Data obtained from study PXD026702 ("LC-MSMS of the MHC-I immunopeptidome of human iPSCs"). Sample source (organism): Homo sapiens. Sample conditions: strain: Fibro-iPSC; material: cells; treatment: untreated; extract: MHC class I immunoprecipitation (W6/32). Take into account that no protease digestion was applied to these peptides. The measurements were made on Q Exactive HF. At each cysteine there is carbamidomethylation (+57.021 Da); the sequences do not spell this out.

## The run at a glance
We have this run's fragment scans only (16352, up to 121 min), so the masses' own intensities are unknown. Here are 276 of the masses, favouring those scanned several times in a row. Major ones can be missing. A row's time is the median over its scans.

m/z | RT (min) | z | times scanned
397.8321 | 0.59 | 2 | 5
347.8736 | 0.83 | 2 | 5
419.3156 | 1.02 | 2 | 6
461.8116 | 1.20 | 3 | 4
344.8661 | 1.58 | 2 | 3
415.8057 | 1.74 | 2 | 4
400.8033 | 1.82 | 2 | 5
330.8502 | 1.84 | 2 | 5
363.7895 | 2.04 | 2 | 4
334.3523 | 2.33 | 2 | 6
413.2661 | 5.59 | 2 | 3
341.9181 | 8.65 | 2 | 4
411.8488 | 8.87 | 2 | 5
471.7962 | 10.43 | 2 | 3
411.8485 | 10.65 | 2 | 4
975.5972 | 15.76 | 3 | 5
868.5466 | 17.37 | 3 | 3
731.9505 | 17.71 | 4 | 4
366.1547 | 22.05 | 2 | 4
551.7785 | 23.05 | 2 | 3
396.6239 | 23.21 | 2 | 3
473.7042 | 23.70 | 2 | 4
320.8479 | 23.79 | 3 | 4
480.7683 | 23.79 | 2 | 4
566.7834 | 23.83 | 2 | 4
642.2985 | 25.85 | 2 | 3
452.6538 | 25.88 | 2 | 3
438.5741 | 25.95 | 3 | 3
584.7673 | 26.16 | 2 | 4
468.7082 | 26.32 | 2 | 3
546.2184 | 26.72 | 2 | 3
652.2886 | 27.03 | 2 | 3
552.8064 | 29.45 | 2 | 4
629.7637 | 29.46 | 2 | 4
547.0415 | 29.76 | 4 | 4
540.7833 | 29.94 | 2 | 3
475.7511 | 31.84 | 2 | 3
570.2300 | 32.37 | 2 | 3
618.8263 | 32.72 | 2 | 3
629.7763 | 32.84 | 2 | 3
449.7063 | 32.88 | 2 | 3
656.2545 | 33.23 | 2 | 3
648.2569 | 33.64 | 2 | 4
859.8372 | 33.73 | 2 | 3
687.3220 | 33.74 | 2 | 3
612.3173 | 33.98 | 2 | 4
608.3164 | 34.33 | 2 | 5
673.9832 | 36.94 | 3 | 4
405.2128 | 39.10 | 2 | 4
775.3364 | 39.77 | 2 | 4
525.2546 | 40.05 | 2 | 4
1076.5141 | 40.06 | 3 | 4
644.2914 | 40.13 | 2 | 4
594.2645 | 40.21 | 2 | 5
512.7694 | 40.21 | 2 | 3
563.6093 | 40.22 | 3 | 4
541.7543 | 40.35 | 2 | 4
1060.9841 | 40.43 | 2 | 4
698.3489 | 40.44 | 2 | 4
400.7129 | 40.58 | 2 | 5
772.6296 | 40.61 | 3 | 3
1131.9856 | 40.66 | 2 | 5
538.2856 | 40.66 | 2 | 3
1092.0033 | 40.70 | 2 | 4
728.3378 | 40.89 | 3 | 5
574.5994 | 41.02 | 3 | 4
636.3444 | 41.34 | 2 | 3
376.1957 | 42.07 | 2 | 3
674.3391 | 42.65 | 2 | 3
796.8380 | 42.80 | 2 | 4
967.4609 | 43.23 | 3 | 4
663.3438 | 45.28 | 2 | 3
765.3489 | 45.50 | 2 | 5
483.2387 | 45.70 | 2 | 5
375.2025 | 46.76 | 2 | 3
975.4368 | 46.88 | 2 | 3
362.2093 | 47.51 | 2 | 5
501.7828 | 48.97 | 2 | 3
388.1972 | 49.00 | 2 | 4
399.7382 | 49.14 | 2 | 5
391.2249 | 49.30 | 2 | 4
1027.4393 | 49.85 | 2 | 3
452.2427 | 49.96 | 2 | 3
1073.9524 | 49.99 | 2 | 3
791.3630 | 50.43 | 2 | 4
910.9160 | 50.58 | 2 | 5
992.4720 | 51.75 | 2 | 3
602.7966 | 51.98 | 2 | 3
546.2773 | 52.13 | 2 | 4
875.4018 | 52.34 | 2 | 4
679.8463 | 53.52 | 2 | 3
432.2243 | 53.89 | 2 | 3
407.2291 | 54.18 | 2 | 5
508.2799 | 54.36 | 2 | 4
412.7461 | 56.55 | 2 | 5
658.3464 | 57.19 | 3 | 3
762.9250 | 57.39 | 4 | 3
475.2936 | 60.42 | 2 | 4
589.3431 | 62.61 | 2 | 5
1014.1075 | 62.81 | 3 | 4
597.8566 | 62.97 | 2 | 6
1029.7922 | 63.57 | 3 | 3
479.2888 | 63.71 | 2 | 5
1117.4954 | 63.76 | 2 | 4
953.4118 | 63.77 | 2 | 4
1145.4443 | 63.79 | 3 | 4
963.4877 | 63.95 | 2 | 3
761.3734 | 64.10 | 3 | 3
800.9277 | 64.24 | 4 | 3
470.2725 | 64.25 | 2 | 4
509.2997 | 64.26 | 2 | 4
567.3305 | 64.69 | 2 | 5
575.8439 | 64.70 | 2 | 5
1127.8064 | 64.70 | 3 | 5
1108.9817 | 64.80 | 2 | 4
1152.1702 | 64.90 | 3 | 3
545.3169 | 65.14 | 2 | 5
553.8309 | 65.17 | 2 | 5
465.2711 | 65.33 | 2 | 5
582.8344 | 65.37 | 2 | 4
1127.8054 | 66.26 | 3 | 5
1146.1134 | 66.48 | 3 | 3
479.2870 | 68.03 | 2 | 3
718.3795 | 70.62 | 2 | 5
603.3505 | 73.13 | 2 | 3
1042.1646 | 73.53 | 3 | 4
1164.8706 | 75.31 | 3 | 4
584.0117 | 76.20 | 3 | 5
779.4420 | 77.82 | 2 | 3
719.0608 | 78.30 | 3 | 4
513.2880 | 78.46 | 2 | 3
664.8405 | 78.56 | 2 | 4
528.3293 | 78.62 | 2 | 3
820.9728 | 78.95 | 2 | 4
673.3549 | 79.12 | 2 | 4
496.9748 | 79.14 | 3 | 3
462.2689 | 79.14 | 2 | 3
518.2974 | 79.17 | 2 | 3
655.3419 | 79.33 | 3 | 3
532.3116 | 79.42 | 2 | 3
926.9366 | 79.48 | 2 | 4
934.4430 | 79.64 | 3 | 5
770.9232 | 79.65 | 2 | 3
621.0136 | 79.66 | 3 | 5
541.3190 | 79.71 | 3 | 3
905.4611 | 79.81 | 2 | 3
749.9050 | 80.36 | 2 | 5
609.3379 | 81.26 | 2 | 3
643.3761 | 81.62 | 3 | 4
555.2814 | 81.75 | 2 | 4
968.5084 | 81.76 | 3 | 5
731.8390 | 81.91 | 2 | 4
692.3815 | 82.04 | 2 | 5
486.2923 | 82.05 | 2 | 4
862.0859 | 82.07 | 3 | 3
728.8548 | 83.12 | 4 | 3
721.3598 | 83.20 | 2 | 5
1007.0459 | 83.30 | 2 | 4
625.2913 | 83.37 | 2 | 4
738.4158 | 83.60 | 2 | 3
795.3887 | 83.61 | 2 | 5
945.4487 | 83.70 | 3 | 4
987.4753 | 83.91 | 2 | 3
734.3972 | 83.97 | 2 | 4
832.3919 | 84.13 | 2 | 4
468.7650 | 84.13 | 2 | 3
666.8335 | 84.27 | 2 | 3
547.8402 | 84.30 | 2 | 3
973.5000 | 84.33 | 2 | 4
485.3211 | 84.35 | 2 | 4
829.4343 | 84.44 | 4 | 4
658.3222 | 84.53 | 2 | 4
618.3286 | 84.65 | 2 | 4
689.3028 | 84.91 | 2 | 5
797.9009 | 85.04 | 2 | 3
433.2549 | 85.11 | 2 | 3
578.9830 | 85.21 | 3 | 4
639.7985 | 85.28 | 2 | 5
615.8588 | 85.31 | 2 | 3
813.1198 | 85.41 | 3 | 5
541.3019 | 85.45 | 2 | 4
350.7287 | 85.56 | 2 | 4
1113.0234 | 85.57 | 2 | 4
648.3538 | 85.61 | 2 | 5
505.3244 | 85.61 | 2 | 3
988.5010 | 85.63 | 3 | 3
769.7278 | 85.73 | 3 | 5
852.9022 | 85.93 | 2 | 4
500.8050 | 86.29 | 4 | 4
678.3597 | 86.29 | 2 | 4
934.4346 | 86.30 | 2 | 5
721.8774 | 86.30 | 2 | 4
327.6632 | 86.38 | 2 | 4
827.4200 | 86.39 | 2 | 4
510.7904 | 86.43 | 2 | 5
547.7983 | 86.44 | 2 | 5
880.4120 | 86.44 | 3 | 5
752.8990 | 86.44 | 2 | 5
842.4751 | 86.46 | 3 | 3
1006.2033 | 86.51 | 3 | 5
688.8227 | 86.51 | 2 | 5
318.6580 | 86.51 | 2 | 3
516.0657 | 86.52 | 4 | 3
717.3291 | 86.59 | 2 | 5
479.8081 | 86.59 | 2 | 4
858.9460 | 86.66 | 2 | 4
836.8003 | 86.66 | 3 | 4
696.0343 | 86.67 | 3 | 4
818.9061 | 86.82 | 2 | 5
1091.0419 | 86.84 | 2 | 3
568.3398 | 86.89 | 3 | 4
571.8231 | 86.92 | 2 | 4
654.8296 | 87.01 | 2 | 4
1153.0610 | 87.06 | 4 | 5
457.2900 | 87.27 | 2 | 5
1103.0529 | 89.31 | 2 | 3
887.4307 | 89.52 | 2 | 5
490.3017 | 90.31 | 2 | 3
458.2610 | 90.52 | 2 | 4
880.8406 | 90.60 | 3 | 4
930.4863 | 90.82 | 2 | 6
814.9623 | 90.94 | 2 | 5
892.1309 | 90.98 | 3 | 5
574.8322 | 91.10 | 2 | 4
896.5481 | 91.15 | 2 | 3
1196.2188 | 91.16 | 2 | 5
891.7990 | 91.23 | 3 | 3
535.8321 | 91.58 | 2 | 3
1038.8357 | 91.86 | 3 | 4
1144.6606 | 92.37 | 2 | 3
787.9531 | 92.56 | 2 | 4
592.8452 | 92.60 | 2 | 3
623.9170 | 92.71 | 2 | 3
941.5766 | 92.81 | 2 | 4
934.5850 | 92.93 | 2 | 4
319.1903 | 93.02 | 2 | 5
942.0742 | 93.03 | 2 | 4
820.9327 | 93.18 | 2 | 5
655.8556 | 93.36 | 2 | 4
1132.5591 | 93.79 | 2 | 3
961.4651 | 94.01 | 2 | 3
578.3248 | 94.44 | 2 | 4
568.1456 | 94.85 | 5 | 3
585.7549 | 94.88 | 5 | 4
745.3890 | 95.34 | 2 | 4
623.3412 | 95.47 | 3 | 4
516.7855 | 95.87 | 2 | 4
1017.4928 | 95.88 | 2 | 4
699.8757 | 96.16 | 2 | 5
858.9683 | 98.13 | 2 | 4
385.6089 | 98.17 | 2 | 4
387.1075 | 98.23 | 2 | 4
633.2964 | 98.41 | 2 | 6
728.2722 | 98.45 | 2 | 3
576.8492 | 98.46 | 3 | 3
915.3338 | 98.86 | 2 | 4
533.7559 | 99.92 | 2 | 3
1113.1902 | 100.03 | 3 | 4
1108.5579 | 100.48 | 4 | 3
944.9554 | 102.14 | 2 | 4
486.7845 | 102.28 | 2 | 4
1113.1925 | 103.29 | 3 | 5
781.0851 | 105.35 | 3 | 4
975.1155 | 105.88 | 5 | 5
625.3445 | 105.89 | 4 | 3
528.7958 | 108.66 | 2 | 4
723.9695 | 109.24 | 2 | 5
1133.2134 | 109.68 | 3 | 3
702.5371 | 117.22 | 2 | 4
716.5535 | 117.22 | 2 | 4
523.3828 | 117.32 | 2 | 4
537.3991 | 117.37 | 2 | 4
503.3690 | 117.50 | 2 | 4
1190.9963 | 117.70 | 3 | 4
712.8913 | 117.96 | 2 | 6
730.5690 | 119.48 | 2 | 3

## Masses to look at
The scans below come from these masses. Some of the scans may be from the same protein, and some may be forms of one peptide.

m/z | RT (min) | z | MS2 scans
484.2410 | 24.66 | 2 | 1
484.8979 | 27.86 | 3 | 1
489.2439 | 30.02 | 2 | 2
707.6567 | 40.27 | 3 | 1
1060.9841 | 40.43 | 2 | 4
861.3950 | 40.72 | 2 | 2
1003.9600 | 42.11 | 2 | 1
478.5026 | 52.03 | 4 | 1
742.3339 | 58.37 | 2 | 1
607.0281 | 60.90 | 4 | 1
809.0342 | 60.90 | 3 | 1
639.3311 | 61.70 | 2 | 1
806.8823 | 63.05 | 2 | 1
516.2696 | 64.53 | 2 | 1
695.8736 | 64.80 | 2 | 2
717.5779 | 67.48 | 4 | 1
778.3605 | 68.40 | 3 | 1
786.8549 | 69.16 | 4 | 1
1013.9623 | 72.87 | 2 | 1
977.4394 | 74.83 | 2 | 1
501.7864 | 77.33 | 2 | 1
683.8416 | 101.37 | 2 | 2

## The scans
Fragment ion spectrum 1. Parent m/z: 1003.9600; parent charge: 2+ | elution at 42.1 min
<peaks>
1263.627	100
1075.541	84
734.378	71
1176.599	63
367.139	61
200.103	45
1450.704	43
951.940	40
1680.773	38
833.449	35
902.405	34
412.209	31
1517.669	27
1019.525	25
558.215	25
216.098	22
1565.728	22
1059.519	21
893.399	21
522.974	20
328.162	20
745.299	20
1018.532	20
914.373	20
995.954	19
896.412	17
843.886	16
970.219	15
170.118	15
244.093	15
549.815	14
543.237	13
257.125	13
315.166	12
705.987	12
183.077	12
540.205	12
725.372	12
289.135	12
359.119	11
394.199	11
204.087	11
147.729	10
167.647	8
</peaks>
Candidates:
#1 AQQDDWSTGGQVSRASQVS (confidence 0.99)
Peak identities: 183.077 b2-NH3 | 200.103 b2 | 216.098 internal SQ | 244.093 internal QD | 257.125 internal QQ | 315.166 y3-H2O | 328.162 b3 | 359.119 internal QDD | 540.205 b5-H2O | 558.215 b5 | 734.378 y7 | 833.449 y8 | 893.399 b17-NH3^2+ | 914.373 b8-H2O | 1018.532 y10 | 1075.541 y11 | 1176.599 y12 | 1263.627 y13

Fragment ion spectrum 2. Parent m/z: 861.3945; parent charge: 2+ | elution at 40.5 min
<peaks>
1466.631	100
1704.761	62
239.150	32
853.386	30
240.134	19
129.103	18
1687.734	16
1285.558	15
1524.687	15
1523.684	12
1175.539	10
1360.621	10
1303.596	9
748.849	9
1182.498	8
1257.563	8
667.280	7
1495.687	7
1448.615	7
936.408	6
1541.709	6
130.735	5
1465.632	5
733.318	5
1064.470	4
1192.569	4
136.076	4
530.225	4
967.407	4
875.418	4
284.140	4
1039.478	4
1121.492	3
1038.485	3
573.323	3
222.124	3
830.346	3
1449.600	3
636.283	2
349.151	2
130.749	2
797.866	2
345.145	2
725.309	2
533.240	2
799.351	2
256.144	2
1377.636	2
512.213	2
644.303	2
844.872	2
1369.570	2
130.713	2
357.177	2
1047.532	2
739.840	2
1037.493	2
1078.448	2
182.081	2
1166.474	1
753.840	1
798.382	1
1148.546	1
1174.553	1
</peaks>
Candidates:
#1 QKPWSQHYHQGYY (confidence 0.99)
Peak identities: 136.076 imm Y | 182.081 y1 | 239.150 b2-H2O | 240.134 b2-NH3 | 345.145 y2 | 349.151 internal QGY | 512.213 y4-H2O | 530.225 y4 | 667.280 y5 | 733.318 y11^2+ | 799.351 internal PWSQHY | 830.346 y6 | 875.418 b7-NH3 | 967.407 y7 | 1037.493 b8-H2O | 1038.485 b8-NH3 | 1078.448 y8-NH3 | 1174.553 b9-H2O | 1175.539 b9-NH3 | 1182.498 y9 | 1192.569 b9 | 1303.596 b10-NH3 | 1360.621 b11-NH3 | 1377.636 b11 | 1448.615 y11-NH3 | 1465.632 y11 | 1523.684 b12-NH3 | 1524.687 b12-NH3 iso1

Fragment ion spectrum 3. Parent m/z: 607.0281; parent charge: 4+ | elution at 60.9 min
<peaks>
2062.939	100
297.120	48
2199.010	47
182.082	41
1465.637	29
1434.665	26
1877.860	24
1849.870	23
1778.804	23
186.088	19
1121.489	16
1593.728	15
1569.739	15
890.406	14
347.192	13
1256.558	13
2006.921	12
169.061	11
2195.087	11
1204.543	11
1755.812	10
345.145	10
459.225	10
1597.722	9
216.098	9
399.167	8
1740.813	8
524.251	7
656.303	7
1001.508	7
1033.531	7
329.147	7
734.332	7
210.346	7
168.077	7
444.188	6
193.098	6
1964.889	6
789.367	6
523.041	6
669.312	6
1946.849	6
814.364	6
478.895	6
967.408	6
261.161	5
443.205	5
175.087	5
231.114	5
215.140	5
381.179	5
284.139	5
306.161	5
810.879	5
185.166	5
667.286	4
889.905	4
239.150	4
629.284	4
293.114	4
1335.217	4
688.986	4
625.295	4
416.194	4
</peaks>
Relative to scan 2, this peptide measures about 703.31 Da heavier. Shared peaks include scan 2's y1, y2, y5, y7 and y11.
Candidates:
#1 QGQFWGQKPWSQHYHQGYY (confidence 0.99)
Peak identities: 168.077 b2-H2O | 169.061 b2-NH3 | 182.082 y1 | 186.088 b2 | 216.098 internal SQ | 284.139 internal PW | 297.120 b3-NH3 | 345.145 y2 | 443.205 b4-H2O | 444.188 b4-NH3 | 629.284 b5-H2O | 667.286 y5 | 814.364 b7-H2O | 889.905 y14^2+ | 967.408 y7 | 1465.637 y11 | 1593.728 y12 | 1740.813 b14-H2O | 1778.804 y14 | 1877.860 b15-H2O | 1964.889 y15 | 2006.921 b16-NH3 | 2062.939 b17-H2O

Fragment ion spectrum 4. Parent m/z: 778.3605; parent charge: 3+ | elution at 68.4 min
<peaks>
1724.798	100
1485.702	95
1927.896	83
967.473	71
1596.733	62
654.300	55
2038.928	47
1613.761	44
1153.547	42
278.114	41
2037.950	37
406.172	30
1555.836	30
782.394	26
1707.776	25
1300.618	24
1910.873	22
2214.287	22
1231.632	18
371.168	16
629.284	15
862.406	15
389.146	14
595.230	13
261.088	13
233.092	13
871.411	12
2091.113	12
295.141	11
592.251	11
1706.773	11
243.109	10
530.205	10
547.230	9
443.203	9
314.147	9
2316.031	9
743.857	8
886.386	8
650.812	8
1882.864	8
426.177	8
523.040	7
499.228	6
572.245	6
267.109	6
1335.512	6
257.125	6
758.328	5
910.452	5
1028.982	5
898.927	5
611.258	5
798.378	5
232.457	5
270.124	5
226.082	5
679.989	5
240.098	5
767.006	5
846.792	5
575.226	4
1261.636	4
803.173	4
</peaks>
Candidates:
#1 YNQWQQGQFWGQKPWSQH (confidence 0.99)
Peak identities: 243.109 internal NQ | 257.125 internal QQ | 261.088 b2-NH3 | 267.109 y2-NH3 | 270.124 y4-H2O^2+ | 278.114 b2 | 314.147 internal QQG | 371.168 y3 | 389.146 b3-NH3 | 406.172 b3 | 443.203 internal QWQ | 499.228 internal PWSQ | 575.226 b4-NH3 | 592.251 b4 | 650.812 y10^2+ | 654.300 y5 | 782.394 y6 | 798.378 y13-H2O^2+ | 862.406 y14-H2O^2+ | 871.411 y14^2+ | 910.452 y7 | 967.473 y8 | 1153.547 y9 | 1300.618 y10 | 1485.702 y12 | 1596.733 y13-NH3 | 1613.761 y13 | 1724.798 y14-NH3 | 1910.873 y15-NH3 | 1927.896 y15 | 2037.950 y16-H2O | 2038.928 y16-NH3

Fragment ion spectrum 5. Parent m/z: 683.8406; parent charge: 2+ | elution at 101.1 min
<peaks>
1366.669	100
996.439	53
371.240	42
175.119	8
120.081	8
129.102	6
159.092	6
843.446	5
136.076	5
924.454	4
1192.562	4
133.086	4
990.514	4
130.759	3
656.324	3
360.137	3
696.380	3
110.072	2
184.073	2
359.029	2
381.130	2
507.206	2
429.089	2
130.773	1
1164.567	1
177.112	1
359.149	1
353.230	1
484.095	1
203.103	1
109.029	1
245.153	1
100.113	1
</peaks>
Candidates:
#1 [+42.0106]-MWFFARDPVR (confidence 0.90)
Peak identities: 120.081 imm F | 159.092 imm W | 175.119 y1 | 353.230 y3-H2O | 360.137 b2 | 371.240 y3 | 507.206 b3 | 696.380 y6-NH3 | 843.446 y7-NH3 | 990.514 y8-NH3 | 996.439 b7 | 1164.567 a9 | 1192.562 b9 | 1366.669 precursor

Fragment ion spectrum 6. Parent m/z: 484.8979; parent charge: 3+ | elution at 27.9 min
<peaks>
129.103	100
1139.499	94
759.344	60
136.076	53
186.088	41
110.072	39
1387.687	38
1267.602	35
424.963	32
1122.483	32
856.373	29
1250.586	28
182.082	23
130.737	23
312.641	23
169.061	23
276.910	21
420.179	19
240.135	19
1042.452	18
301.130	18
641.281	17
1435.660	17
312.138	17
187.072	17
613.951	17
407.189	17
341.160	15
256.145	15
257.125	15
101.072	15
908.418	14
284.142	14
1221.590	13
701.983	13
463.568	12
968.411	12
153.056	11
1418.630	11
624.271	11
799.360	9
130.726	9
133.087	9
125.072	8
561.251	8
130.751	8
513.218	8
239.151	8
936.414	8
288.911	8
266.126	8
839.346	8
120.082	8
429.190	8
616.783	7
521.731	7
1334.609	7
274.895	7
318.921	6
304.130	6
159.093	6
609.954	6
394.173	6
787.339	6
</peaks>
Candidates:
#1 GQKPWSQHYHQG (confidence 0.99)
Peak identities: 101.072 imm Q | 110.072 imm H | 136.076 imm Y | 159.093 imm W | 169.061 b2-NH3 | 186.088 b2 | 187.072 y2-NH3 | 256.145 internal PW-CO | 266.126 internal QH | 284.142 internal PW | 301.130 internal HY | 341.160 y3 | 420.179 y7-NH3^2+ | 429.190 internal QHY | 513.218 y8-NH3^2+ | 521.731 y8^2+ | 561.251 y9-H2O^2+ | 616.783 b10-NH3^2+ | 641.281 y5 | 799.360 internal PWSQHY | 839.346 y7-NH3 | 856.373 y7 | 1042.452 y8 | 1122.483 y9-NH3 | 1139.499 y9 | 1267.602 y10

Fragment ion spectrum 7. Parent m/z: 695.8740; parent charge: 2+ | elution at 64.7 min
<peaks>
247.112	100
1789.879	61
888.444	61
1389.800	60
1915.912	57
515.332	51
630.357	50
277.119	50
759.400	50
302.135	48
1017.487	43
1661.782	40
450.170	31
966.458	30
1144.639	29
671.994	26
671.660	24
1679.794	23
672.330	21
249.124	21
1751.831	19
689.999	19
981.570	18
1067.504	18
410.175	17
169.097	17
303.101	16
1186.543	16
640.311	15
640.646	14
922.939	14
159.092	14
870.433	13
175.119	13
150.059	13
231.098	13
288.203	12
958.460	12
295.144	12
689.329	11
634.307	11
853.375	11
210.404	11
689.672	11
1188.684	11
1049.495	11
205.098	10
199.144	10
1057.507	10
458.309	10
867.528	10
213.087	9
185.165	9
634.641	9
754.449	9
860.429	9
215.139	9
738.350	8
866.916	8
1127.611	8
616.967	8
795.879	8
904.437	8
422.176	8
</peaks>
Candidates:
#1 LAKQDVVLNYPM (confidence 0.90)
Peak identities: 150.059 y1 | 247.112 y2 | 410.175 y3 | 754.449 b7 | 867.528 b8 | 981.570 b9 | 1127.611 b10-NH3 | 1144.639 b10

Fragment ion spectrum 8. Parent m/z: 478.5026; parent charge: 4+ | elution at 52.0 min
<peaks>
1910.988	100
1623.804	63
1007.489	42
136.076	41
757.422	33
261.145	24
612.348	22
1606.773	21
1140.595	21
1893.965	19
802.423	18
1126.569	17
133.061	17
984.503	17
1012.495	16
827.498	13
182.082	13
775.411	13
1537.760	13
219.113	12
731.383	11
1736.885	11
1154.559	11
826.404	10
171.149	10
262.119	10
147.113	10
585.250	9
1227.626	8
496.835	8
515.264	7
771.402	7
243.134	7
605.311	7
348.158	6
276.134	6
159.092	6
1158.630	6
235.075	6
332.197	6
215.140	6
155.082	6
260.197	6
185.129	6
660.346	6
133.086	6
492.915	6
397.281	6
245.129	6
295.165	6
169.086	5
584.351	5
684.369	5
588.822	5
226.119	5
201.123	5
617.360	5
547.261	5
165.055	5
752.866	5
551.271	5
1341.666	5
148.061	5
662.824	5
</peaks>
Candidates:
#1 PREDRATWKSNYFLK (confidence 0.99)
Peak identities: 136.076 imm Y | 147.113 y1 | 159.092 imm W | 260.197 y2 | 551.271 b13^3+ | 605.311 y14^3+ | 662.824 b11-NH3^2+ | 684.369 y5 | 752.866 b12^2+ | 771.402 y6 | 826.404 b7 | 984.503 a8 | 1012.495 b8 | 1140.595 b9 | 1227.626 b10 | 1341.666 b11 | 1910.988 precursor

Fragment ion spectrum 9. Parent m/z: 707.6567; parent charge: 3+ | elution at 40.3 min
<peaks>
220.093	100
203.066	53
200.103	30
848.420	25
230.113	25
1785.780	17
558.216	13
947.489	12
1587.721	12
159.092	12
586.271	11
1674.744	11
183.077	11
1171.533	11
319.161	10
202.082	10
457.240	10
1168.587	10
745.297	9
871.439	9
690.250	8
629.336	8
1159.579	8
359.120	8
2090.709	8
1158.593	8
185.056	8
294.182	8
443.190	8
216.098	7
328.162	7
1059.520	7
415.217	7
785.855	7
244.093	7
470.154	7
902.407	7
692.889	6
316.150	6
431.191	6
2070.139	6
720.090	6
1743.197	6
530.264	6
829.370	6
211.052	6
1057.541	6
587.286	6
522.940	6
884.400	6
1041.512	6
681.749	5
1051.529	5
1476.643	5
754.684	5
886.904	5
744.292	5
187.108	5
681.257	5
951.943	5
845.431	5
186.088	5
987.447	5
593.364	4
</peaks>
Relative to scan 1, the neutral mass is about 114.04 Da heavier. Shared peaks include that scan's b2, b3 and b5. Moved by the same mass: scan 1's y7 to 848.420 (y8 here), y8 to 947.489 (y9 here).
Candidates:
#1 AQQDDWSTGGQVSRASQVSN (confidence 0.99)
Peak identities: 159.092 imm W | 183.077 b2-NH3 | 186.088 internal GQ | 187.108 internal VS | 200.103 b2 | 202.082 y2-H2O | 203.066 y2-NH3 | 216.098 internal SQ | 220.093 y2 | 244.093 internal QD | 319.161 y3 | 328.162 b3 | 359.120 internal QDD | 443.190 b4 | 558.216 b5 | 587.286 y6-H2O | 744.292 b6 | 785.855 b15-NH3^2+ | 829.370 b16-NH3^2+ | 848.420 y8 | 947.489 y9 | 1057.541 y10-H2O | 1587.721 b15 | 1674.744 b16 | 1785.780 b17-NH3

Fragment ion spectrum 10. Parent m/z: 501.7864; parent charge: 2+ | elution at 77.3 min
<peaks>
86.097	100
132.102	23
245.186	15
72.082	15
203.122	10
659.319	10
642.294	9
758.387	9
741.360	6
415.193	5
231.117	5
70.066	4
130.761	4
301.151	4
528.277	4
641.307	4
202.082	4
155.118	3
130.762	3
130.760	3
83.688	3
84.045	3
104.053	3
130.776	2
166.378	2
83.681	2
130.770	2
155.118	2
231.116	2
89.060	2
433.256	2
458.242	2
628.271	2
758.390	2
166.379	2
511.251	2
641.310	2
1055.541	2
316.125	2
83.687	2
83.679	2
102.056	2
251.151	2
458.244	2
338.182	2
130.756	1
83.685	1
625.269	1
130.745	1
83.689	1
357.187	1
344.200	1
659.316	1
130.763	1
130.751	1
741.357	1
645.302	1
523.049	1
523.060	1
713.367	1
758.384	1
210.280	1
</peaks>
Candidates:
#1 VMLNSNVLL (confidence 0.99)
Peak identities: 72.082 imm V | 86.097 imm L/I | 104.053 imm M | 132.102 y1 | 202.082 internal NS | 203.122 a2 | 231.116 b2 | 245.186 y2 | 301.151 internal SNV | 316.125 internal NSN | 344.200 b3 | 415.193 internal NSNV | 458.244 b4 | 641.307 b6-H2O | 642.294 b6-NH3 | 659.319 b6 | 741.360 b7-NH3 | 758.387 b7

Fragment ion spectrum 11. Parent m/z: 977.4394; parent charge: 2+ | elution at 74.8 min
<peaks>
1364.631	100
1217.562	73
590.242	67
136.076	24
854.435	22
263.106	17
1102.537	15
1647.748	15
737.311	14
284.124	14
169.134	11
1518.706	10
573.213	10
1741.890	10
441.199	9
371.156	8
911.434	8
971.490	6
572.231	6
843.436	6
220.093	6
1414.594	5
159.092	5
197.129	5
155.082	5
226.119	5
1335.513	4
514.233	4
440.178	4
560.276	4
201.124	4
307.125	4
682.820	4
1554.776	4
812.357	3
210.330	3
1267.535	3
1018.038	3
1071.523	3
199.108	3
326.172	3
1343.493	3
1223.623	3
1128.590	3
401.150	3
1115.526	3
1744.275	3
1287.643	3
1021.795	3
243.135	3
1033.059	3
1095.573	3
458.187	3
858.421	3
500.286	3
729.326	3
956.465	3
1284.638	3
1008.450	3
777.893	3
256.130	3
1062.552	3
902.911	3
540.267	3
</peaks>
Candidates:
#1 PVEDVFRQMDFPGESSN (confidence 0.99)
Peak identities: 155.082 internal PG | 169.134 a2 | 197.129 b2 | 220.093 y2 | 284.124 internal PGE | 307.125 y3 | 326.172 b3 | 371.156 internal PGES | 441.199 b4 | 458.187 internal PGESS | 540.267 b5 | 572.231 y6-H2O | 573.213 y6-NH3 | 590.242 y6 | 682.820 b11^2+ | 737.311 y7 | 843.436 b7 | 971.490 b8 | 1102.537 b9 | 1217.562 b10 | 1267.535 y11 | 1364.631 b11 | 1414.594 y12 | 1518.706 b13 | 1647.748 b14

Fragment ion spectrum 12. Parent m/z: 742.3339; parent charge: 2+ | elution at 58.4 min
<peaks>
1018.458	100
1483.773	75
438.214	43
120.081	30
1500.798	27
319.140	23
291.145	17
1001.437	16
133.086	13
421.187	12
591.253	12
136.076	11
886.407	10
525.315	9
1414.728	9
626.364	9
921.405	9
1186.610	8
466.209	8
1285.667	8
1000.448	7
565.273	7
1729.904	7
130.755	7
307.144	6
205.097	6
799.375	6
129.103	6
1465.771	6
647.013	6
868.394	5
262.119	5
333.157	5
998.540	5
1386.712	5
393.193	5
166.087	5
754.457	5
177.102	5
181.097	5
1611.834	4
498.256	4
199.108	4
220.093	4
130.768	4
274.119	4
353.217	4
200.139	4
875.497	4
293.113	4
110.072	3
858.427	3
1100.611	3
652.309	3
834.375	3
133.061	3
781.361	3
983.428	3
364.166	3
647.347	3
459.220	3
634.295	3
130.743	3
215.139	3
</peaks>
Candidates:
#1 FGGGFPSGSVHSFSN (confidence 0.99)
Peak identities: 110.072 imm H | 120.081 imm F | 133.061 y1 | 177.102 a2 | 205.097 b2 | 220.093 y2 | 262.119 b3 | 291.145 a4 | 319.140 b4 | 438.214 a5 | 466.209 b5 | 565.273 internal PSGSVH | 591.253 y5 | 834.375 y8 | 921.405 y9 | 1000.448 y10-H2O | 1001.437 y10-NH3 | 1018.458 y10

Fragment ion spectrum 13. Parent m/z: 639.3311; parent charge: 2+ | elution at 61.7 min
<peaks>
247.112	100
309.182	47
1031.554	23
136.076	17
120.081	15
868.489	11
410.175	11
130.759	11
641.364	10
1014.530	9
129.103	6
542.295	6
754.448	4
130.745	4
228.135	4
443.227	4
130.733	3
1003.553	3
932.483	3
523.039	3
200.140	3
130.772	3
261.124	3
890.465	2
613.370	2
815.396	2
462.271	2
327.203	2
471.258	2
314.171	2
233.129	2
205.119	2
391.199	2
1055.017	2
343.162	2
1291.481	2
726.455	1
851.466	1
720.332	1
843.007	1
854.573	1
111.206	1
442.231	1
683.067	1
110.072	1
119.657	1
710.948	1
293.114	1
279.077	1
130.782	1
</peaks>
Against scan 7, the neutral mass is about 113.09 Da lighter. Shared peaks include that scan's y2 and y3. Moved by the same mass: scan 7's b7 to 641.364 (b6 here), b8 to 754.448 (b7 here), b9 to 868.489 (b8 here), b10 to 1031.554 (b9 here).
Candidates:
#1 AKQDVVLNYPM (confidence 0.99)
Peak identities: 136.076 imm Y | 200.140 b2 | 228.135 internal LN | 233.129 internal YP-CO | 247.112 y2 | 261.124 internal YP | 314.171 internal DVV | 327.203 internal VLN | 343.162 internal QDV | 391.199 internal LNY | 410.175 y3 | 442.231 internal QDVV | 443.227 b4 | 471.258 internal KQDV | 542.295 b5 | 613.370 a6 | 641.364 b6 | 726.455 a7 | 754.448 b7 | 851.466 b8-NH3 | 868.489 b8 | 1014.530 b9-NH3 | 1031.554 b9

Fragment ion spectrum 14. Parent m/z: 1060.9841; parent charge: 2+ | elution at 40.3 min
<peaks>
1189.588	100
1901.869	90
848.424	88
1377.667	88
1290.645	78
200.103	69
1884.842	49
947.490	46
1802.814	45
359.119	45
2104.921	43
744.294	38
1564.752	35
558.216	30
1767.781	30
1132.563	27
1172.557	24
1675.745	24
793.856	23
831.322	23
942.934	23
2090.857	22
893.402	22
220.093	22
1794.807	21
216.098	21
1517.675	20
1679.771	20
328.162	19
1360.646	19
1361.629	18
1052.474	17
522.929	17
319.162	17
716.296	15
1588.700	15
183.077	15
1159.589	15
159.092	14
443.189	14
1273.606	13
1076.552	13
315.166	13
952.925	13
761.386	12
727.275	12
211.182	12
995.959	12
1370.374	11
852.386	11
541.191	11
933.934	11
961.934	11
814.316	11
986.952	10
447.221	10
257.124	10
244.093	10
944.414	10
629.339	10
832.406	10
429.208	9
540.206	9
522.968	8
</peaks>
Same neutral mass as scan 9, at another charge and at about the same time. Recurring here: scan 9's b3, b4, b5, b6, y2, y3, y8 and y9.
Candidates:
#1 AQQDDWSTGGQVSRASQVSN (confidence 0.99)
Peak identities: 159.092 imm W | 183.077 b2-NH3 | 200.103 b2 | 216.098 internal SQ | 220.093 y2 | 244.093 internal QD | 257.124 internal QQ | 315.166 internal QVS | 319.162 y3 | 328.162 b3 | 359.119 internal QDD | 429.208 y4-H2O | 443.189 b4 | 447.221 y4 | 540.206 b5-H2O | 541.191 b5-NH3 | 558.216 b5 | 716.296 a6 | 727.275 b6-NH3 | 744.294 b6 | 761.386 y7 | 831.322 b7 | 848.424 y8 | 893.402 b17-NH3^2+ | 942.934 b18-NH3^2+ | 947.490 y9 | 952.925 y18-NH3^2+ | 1052.474 precursor-NH3^2+ | 1132.563 y11 | 1172.557 y12-NH3 | 1189.588 y12 | 1273.606 y13-NH3 | 1290.645 y13 | 1360.646 y14-NH3 | 1377.667 y14 | 1802.814 b17 | 1884.842 b18-NH3 | 1901.869 b18

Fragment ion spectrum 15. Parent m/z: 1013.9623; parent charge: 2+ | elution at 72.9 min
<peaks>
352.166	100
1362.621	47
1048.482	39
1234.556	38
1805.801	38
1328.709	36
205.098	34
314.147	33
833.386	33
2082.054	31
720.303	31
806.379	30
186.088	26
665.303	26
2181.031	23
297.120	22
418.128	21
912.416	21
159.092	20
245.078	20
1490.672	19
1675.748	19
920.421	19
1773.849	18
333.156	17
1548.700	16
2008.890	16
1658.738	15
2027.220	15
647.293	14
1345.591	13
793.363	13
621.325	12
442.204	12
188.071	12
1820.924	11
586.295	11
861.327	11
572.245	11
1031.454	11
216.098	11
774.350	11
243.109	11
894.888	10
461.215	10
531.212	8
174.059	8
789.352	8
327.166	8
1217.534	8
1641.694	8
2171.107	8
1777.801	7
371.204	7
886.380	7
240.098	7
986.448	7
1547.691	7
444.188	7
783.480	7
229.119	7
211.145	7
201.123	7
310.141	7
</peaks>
Candidates:
#1 KNQSQGYNQWQQGQFW (confidence 0.99)
Peak identities: 159.092 imm W | 186.088 internal QG | 205.098 y1 | 216.098 internal QS | 243.109 internal NQ | 314.147 internal QQG | 333.156 internal GQF | 352.166 y2 | 371.204 b3 | 442.204 internal QQGQ | 461.215 internal QGQF | 586.295 b5 | 665.303 y5 | 774.350 b13^2+ | 789.352 b7-NH3 | 793.363 y6 | 806.379 b7 | 920.421 b8 | 1031.454 b9-NH3 | 1048.482 b9 | 1217.534 b10-NH3 | 1234.556 b10 | 1345.591 b11-NH3 | 1362.621 b11 | 1490.672 b12 | 1547.691 b13 | 1658.738 b14-NH3 | 1675.748 b14 | 1805.801 b15-NH3

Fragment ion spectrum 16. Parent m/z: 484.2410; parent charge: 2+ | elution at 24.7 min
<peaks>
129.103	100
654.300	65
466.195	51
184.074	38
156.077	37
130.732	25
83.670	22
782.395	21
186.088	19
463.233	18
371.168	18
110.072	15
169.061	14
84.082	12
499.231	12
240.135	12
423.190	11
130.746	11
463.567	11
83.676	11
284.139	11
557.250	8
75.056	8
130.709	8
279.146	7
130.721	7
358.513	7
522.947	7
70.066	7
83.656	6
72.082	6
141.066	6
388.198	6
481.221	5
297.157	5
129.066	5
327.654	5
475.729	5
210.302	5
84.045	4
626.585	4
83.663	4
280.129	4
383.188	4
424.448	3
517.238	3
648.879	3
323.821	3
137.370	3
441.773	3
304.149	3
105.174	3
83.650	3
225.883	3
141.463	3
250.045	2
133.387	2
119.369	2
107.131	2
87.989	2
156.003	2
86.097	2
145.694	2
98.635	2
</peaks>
Compared with scan 6, this peptide measures about 485.20 Da lighter. The peaks in common include scan 6's b2. Shifted by that mass: that scan's y5 to 156.077 (y1 here), y7 to 371.168 (y3 here), y8 to 557.250 (y4 here), y9 to 654.300 (y5 here), y10 to 782.395 (y6 here).
Candidates:
#1 GQKPWSQH (confidence 0.99)
Peak identities: 70.066 imm P | 84.045 imm Q-NH3 | 84.082 imm K-NH3 | 110.072 imm H | 156.077 y1 | 169.061 b2-NH3 | 186.088 b2 | 284.139 y2 | 297.157 b3-NH3 | 327.654 y5^2+ | 371.168 y3 | 383.188 y6-NH3^2+ | 475.729 precursor-NH3^2+ | 499.231 internal PWSQ | 557.250 y4 | 654.300 y5 | 782.395 y6

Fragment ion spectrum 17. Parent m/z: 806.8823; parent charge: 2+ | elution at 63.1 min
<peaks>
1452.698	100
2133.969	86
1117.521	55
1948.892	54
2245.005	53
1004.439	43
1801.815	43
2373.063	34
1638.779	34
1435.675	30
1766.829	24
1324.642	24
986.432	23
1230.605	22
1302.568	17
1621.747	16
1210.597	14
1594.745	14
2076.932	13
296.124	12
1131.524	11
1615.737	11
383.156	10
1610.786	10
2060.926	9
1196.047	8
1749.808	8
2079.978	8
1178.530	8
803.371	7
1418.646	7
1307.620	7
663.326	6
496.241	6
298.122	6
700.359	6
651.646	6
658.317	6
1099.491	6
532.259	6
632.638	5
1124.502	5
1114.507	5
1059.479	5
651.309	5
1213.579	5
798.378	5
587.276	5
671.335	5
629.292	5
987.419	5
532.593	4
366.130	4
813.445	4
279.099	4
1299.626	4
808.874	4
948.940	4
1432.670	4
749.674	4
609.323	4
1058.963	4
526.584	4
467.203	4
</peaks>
Candidates:
#1 [+42.0106]-M[+15.9949]EVKDANSALLSNY (confidence 0.90)
Peak identities: 279.099 y2-NH3 | 296.124 y2 | 366.130 y3-NH3 | 383.156 y3 | 467.203 b8^2+ | 496.241 y4 | 609.323 y5 | 986.432 b9-H2O | 987.419 b9-NH3 | 1004.439 b9 | 1117.521 b10 | 1213.579 b11-NH3 | 1230.605 b11 | 1299.626 b12-H2O

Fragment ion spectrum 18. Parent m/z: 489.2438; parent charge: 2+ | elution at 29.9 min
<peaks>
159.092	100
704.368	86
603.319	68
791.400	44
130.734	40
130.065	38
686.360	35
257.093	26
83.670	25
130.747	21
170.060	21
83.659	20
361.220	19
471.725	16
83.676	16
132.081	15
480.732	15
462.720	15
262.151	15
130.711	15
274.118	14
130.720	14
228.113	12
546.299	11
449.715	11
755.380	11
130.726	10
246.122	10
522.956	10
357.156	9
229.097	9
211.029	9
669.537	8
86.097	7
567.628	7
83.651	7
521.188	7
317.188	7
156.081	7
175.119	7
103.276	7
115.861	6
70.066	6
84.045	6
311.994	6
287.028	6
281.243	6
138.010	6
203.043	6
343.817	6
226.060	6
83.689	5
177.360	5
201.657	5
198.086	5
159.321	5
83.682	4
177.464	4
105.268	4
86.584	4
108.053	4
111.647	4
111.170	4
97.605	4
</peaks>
Candidates:
#1 WSTGGQVSR (confidence 0.99)
Peak identities: 84.045 imm Q-NH3 | 159.092 imm W | 175.119 y1 | 246.122 a2 | 262.151 y2 | 274.118 b2 | 357.156 b3-H2O | 361.220 y3 | 480.732 precursor-NH3^2+ | 546.299 y5 | 603.319 y6 | 686.360 y7-H2O | 704.368 y7 | 791.400 y8

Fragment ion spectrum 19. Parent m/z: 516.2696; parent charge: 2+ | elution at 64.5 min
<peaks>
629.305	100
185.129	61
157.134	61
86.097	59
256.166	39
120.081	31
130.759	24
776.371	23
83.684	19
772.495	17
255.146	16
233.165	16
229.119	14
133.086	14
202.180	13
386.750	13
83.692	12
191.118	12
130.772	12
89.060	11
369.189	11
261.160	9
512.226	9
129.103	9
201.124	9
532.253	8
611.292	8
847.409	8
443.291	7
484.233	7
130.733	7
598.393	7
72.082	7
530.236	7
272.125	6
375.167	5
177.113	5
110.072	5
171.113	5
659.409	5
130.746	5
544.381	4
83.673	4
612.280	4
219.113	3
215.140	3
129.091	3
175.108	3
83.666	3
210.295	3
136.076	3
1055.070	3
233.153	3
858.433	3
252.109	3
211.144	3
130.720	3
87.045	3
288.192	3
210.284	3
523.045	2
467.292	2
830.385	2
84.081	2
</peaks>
Candidates:
#1 ALAFPYNHV (confidence 0.99)
Peak identities: 72.082 imm V | 86.097 imm L/I | 110.072 imm H | 120.081 imm F | 136.076 imm Y | 157.134 a2 | 185.129 b2 | 191.118 internal AF-CO | 219.113 internal AF | 252.109 internal NH | 255.146 y2 | 256.166 b3 | 369.189 y3 | 375.167 internal PYN | 512.226 internal PYNH | 532.253 y4 | 612.280 y5-NH3 | 629.305 y5 | 776.371 y6 | 830.385 y7-NH3 | 847.409 y7

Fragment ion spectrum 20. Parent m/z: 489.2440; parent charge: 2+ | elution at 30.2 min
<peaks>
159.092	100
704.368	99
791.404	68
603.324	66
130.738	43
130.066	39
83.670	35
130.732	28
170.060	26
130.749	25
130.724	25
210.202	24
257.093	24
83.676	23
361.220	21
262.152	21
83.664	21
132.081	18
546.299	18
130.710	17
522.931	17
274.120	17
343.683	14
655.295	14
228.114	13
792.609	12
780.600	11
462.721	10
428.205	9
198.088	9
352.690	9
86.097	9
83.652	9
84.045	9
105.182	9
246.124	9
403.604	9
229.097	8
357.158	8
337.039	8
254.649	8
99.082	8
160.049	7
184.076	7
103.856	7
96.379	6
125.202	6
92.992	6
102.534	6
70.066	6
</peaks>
Same precursor as scan 18 and at about the same time. Shared peaks include that scan's b2, y2, y3, y5, y6, y7 and y8.
Candidates:
#1 WSTGGQVSR (confidence 0.99)
Peak identities: 84.045 imm Q-NH3 | 159.092 imm W | 246.124 a2 | 262.152 y2 | 274.120 b2 | 343.683 y7-H2O^2+ | 352.690 y7^2+ | 357.158 b3-H2O | 361.220 y3 | 546.299 y5 | 603.324 y6 | 704.368 y7 | 791.404 y8

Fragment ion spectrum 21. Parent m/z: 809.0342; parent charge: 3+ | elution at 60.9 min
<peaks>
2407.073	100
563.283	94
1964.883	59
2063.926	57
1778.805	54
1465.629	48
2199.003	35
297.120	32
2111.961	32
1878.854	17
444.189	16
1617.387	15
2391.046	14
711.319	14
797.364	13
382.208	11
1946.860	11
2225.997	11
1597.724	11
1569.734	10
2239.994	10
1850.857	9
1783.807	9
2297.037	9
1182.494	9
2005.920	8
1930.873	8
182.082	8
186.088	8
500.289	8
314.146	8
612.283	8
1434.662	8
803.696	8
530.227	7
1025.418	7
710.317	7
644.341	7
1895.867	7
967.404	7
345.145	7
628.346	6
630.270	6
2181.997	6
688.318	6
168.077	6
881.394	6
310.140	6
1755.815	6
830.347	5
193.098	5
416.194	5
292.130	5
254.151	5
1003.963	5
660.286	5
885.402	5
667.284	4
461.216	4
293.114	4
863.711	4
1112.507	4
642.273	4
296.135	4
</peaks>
Same neutral mass as scan 3, in a different charge state and at about the same time. The peaks in common include scan 3's b2, y1, y2, y5, y7, y11, y14 and y15.
Candidates:
#1 QGQFWGQKPWSQHYHQGYY (confidence 0.99)
Peak identities: 168.077 b2-H2O | 182.082 y1 | 186.088 b2 | 296.135 b3-H2O | 297.120 b3-NH3 | 314.146 b3 | 345.145 y2 | 444.189 b4-NH3 | 461.216 b4 | 530.227 y4 | 630.270 b5-NH3 | 667.284 y5 | 797.364 y12^2+ | 830.347 y6 | 881.394 y14-NH3^2+ | 967.404 y7 | 1003.963 b16-NH3^2+ | 1182.494 y9 | 1465.629 y11 | 1778.805 y14 | 1878.854 b15-NH3 | 1895.867 b15 | 1946.860 y15-H2O | 1964.883 y15 | 2005.920 b16-H2O | 2063.926 b17-NH3 | 2111.961 y16 | 2225.997 b18-H2O | 2239.994 y17 | 2297.037 y18

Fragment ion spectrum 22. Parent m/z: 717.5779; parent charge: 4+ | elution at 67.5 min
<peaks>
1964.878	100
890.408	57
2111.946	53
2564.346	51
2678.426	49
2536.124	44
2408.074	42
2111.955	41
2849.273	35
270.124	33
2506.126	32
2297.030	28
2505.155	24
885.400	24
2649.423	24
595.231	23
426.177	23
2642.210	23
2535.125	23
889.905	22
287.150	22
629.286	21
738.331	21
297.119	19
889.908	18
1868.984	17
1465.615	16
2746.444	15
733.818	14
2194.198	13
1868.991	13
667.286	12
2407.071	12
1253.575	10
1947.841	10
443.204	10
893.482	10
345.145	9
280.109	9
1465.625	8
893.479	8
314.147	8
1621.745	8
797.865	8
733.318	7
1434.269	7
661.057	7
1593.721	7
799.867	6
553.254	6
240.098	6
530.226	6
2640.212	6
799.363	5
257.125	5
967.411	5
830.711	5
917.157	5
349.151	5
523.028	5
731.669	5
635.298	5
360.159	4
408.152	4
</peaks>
Compared with scan 3, this peptide measures about 442.20 Da heavier. Shared peaks include scan 3's y2, y5, y7, y11, y12, y14^2+ and y15.
Candidates:
#1 QWQQGQFWGQKPWSQHYHQGYY (confidence 0.95)
Peak identities: 257.125 internal QQ | 287.150 a2 | 314.147 internal QQG | 345.145 y2 | 349.151 internal QGY | 426.177 b3-NH3 | 443.204 b3 | 530.226 y4 | 553.254 b4-H2O | 667.286 y5 | 733.318 y11^2+ | 738.331 b6-H2O | 885.400 b7-H2O | 889.905 y14^2+ | 967.411 y7 | 1253.575 b20-NH3^2+ | 1465.625 y11 | 1593.721 y12 | 1947.841 y15-NH3 | 1964.878 y15 | 2111.955 y16 | 2297.030 y18 | 2407.071 y19-H2O | 2408.074 y19-NH3 | 2505.155 b20-H2O | 2506.126 b20-NH3 | 2535.125 y20-H2O | 2536.124 y20-NH3

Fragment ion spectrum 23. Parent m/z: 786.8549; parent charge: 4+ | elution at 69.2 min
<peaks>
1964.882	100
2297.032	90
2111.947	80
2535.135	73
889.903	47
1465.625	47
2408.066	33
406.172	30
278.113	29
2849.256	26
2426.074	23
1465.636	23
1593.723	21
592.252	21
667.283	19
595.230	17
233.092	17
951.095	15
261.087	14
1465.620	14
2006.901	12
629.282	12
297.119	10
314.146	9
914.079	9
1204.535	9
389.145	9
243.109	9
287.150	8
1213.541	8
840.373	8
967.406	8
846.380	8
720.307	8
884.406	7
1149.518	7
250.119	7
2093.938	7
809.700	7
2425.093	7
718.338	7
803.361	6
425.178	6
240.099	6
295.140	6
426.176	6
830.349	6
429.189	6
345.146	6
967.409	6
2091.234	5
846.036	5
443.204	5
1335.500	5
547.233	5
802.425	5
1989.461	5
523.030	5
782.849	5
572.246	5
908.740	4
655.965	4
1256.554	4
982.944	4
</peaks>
Relative to scan 22, this peptide measures about 277.11 Da heavier. The peaks in common include scan 22's y5, y7, y11, y12, y14^2+, y15, y16 and y18. Shifted by that mass: scan 22's b3 to 720.307 (b5 here).
Candidates:
#1 YNQWQQGQFWGQKPWSQHYHQGYY (confidence 0.99)
Peak identities: 243.109 internal NQ | 250.119 a2 | 261.087 b2-NH3 | 278.113 b2 | 314.146 internal QQG | 345.146 y2 | 389.145 b3-NH3 | 406.172 b3 | 429.189 internal NQW | 443.204 internal QWQ | 592.252 b4 | 667.283 y5 | 720.307 b5 | 830.349 y6 | 889.903 y14^2+ | 967.406 y7 | 982.944 y15^2+ | 1149.518 b18-NH3^2+ | 1204.535 y19-NH3^2+ | 1465.625 y11 | 1593.723 y12 | 1964.882 y15 | 2093.938 y16-H2O | 2111.947 y16 | 2297.032 y18 | 2408.066 y19-NH3 | 2425.093 y19 | 2535.135 y20-H2O | 2849.256 y22-H2O

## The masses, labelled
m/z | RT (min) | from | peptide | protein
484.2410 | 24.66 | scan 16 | GQKPWSQH | HNRNPU
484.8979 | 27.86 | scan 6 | GQKPWSQHYHQG | HNRNPU
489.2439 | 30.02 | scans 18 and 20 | WSTGGQVSR | SCYL1
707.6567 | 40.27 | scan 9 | AQQDDWSTGGQVSRASQVSN | SCYL1
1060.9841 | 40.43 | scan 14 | AQQDDWSTGGQVSRASQVSN | SCYL1
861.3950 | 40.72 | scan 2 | QKPWSQHYHQGYY | HNRNPU
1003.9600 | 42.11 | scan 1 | AQQDDWSTGGQVSRASQVS | SCYL1
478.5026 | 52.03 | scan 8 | PREDRATWKSNYFLK | RPLP0P6 (or a close relative)
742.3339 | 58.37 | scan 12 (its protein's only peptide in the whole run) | FGGGFPSGSVHSFSN | DNAJB14 (rests on one peptide)
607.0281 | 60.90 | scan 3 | QGQFWGQKPWSQHYHQGYY | HNRNPU
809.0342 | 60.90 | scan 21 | QGQFWGQKPWSQHYHQGYY | HNRNPU
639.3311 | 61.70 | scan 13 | AKQDVVLNYPM | EFTUD2
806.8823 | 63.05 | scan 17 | [+42.0106]-M[+15.9949]EVKDANSALLSNY | CRCP
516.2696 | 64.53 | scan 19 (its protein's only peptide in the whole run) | ALAFPYNHV | FBXW8 (rests on one peptide)
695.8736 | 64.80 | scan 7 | LAKQDVVLNYPM | EFTUD2
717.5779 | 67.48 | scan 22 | QWQQGQFWGQKPWSQHYHQGYY | HNRNPU
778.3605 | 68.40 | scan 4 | YNQWQQGQFWGQKPWSQH | HNRNPU
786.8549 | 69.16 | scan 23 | YNQWQQGQFWGQKPWSQHYHQGYY | HNRNPU
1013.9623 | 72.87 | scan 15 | KNQSQGYNQWQQGQFW | HNRNPU
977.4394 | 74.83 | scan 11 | PVEDVFRQMDFPGESSN | ZNF638
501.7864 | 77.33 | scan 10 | VMLNSNVLL | NLGN4X (or a close relative)
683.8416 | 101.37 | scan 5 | [+42.0106]-MWFFARDPVR | SCYL1

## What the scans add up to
- Scans 1, 5, 9, 14, 18 and 20: 4 peptides of N-terminal kinase-like protein (SCYL1, Q96KG9). These scans cover residues 1-10 and 661-680 of its 808 residues.
- Scans 2, 3, 4, 6, 15, 16, 21, 22 and 23: 8 peptides of Heterogeneous nuclear ribonucleoprotein U (HNRNPU, Q00839). These scans cover residues 796-825 of its 825 residues.
- Scans 7 and 13: 2 peptides of 116 kDa U5 small nuclear ribonucleoprotein component (EFTUD2, Q15029). These scans cover residues 961-972 of its 972 residues.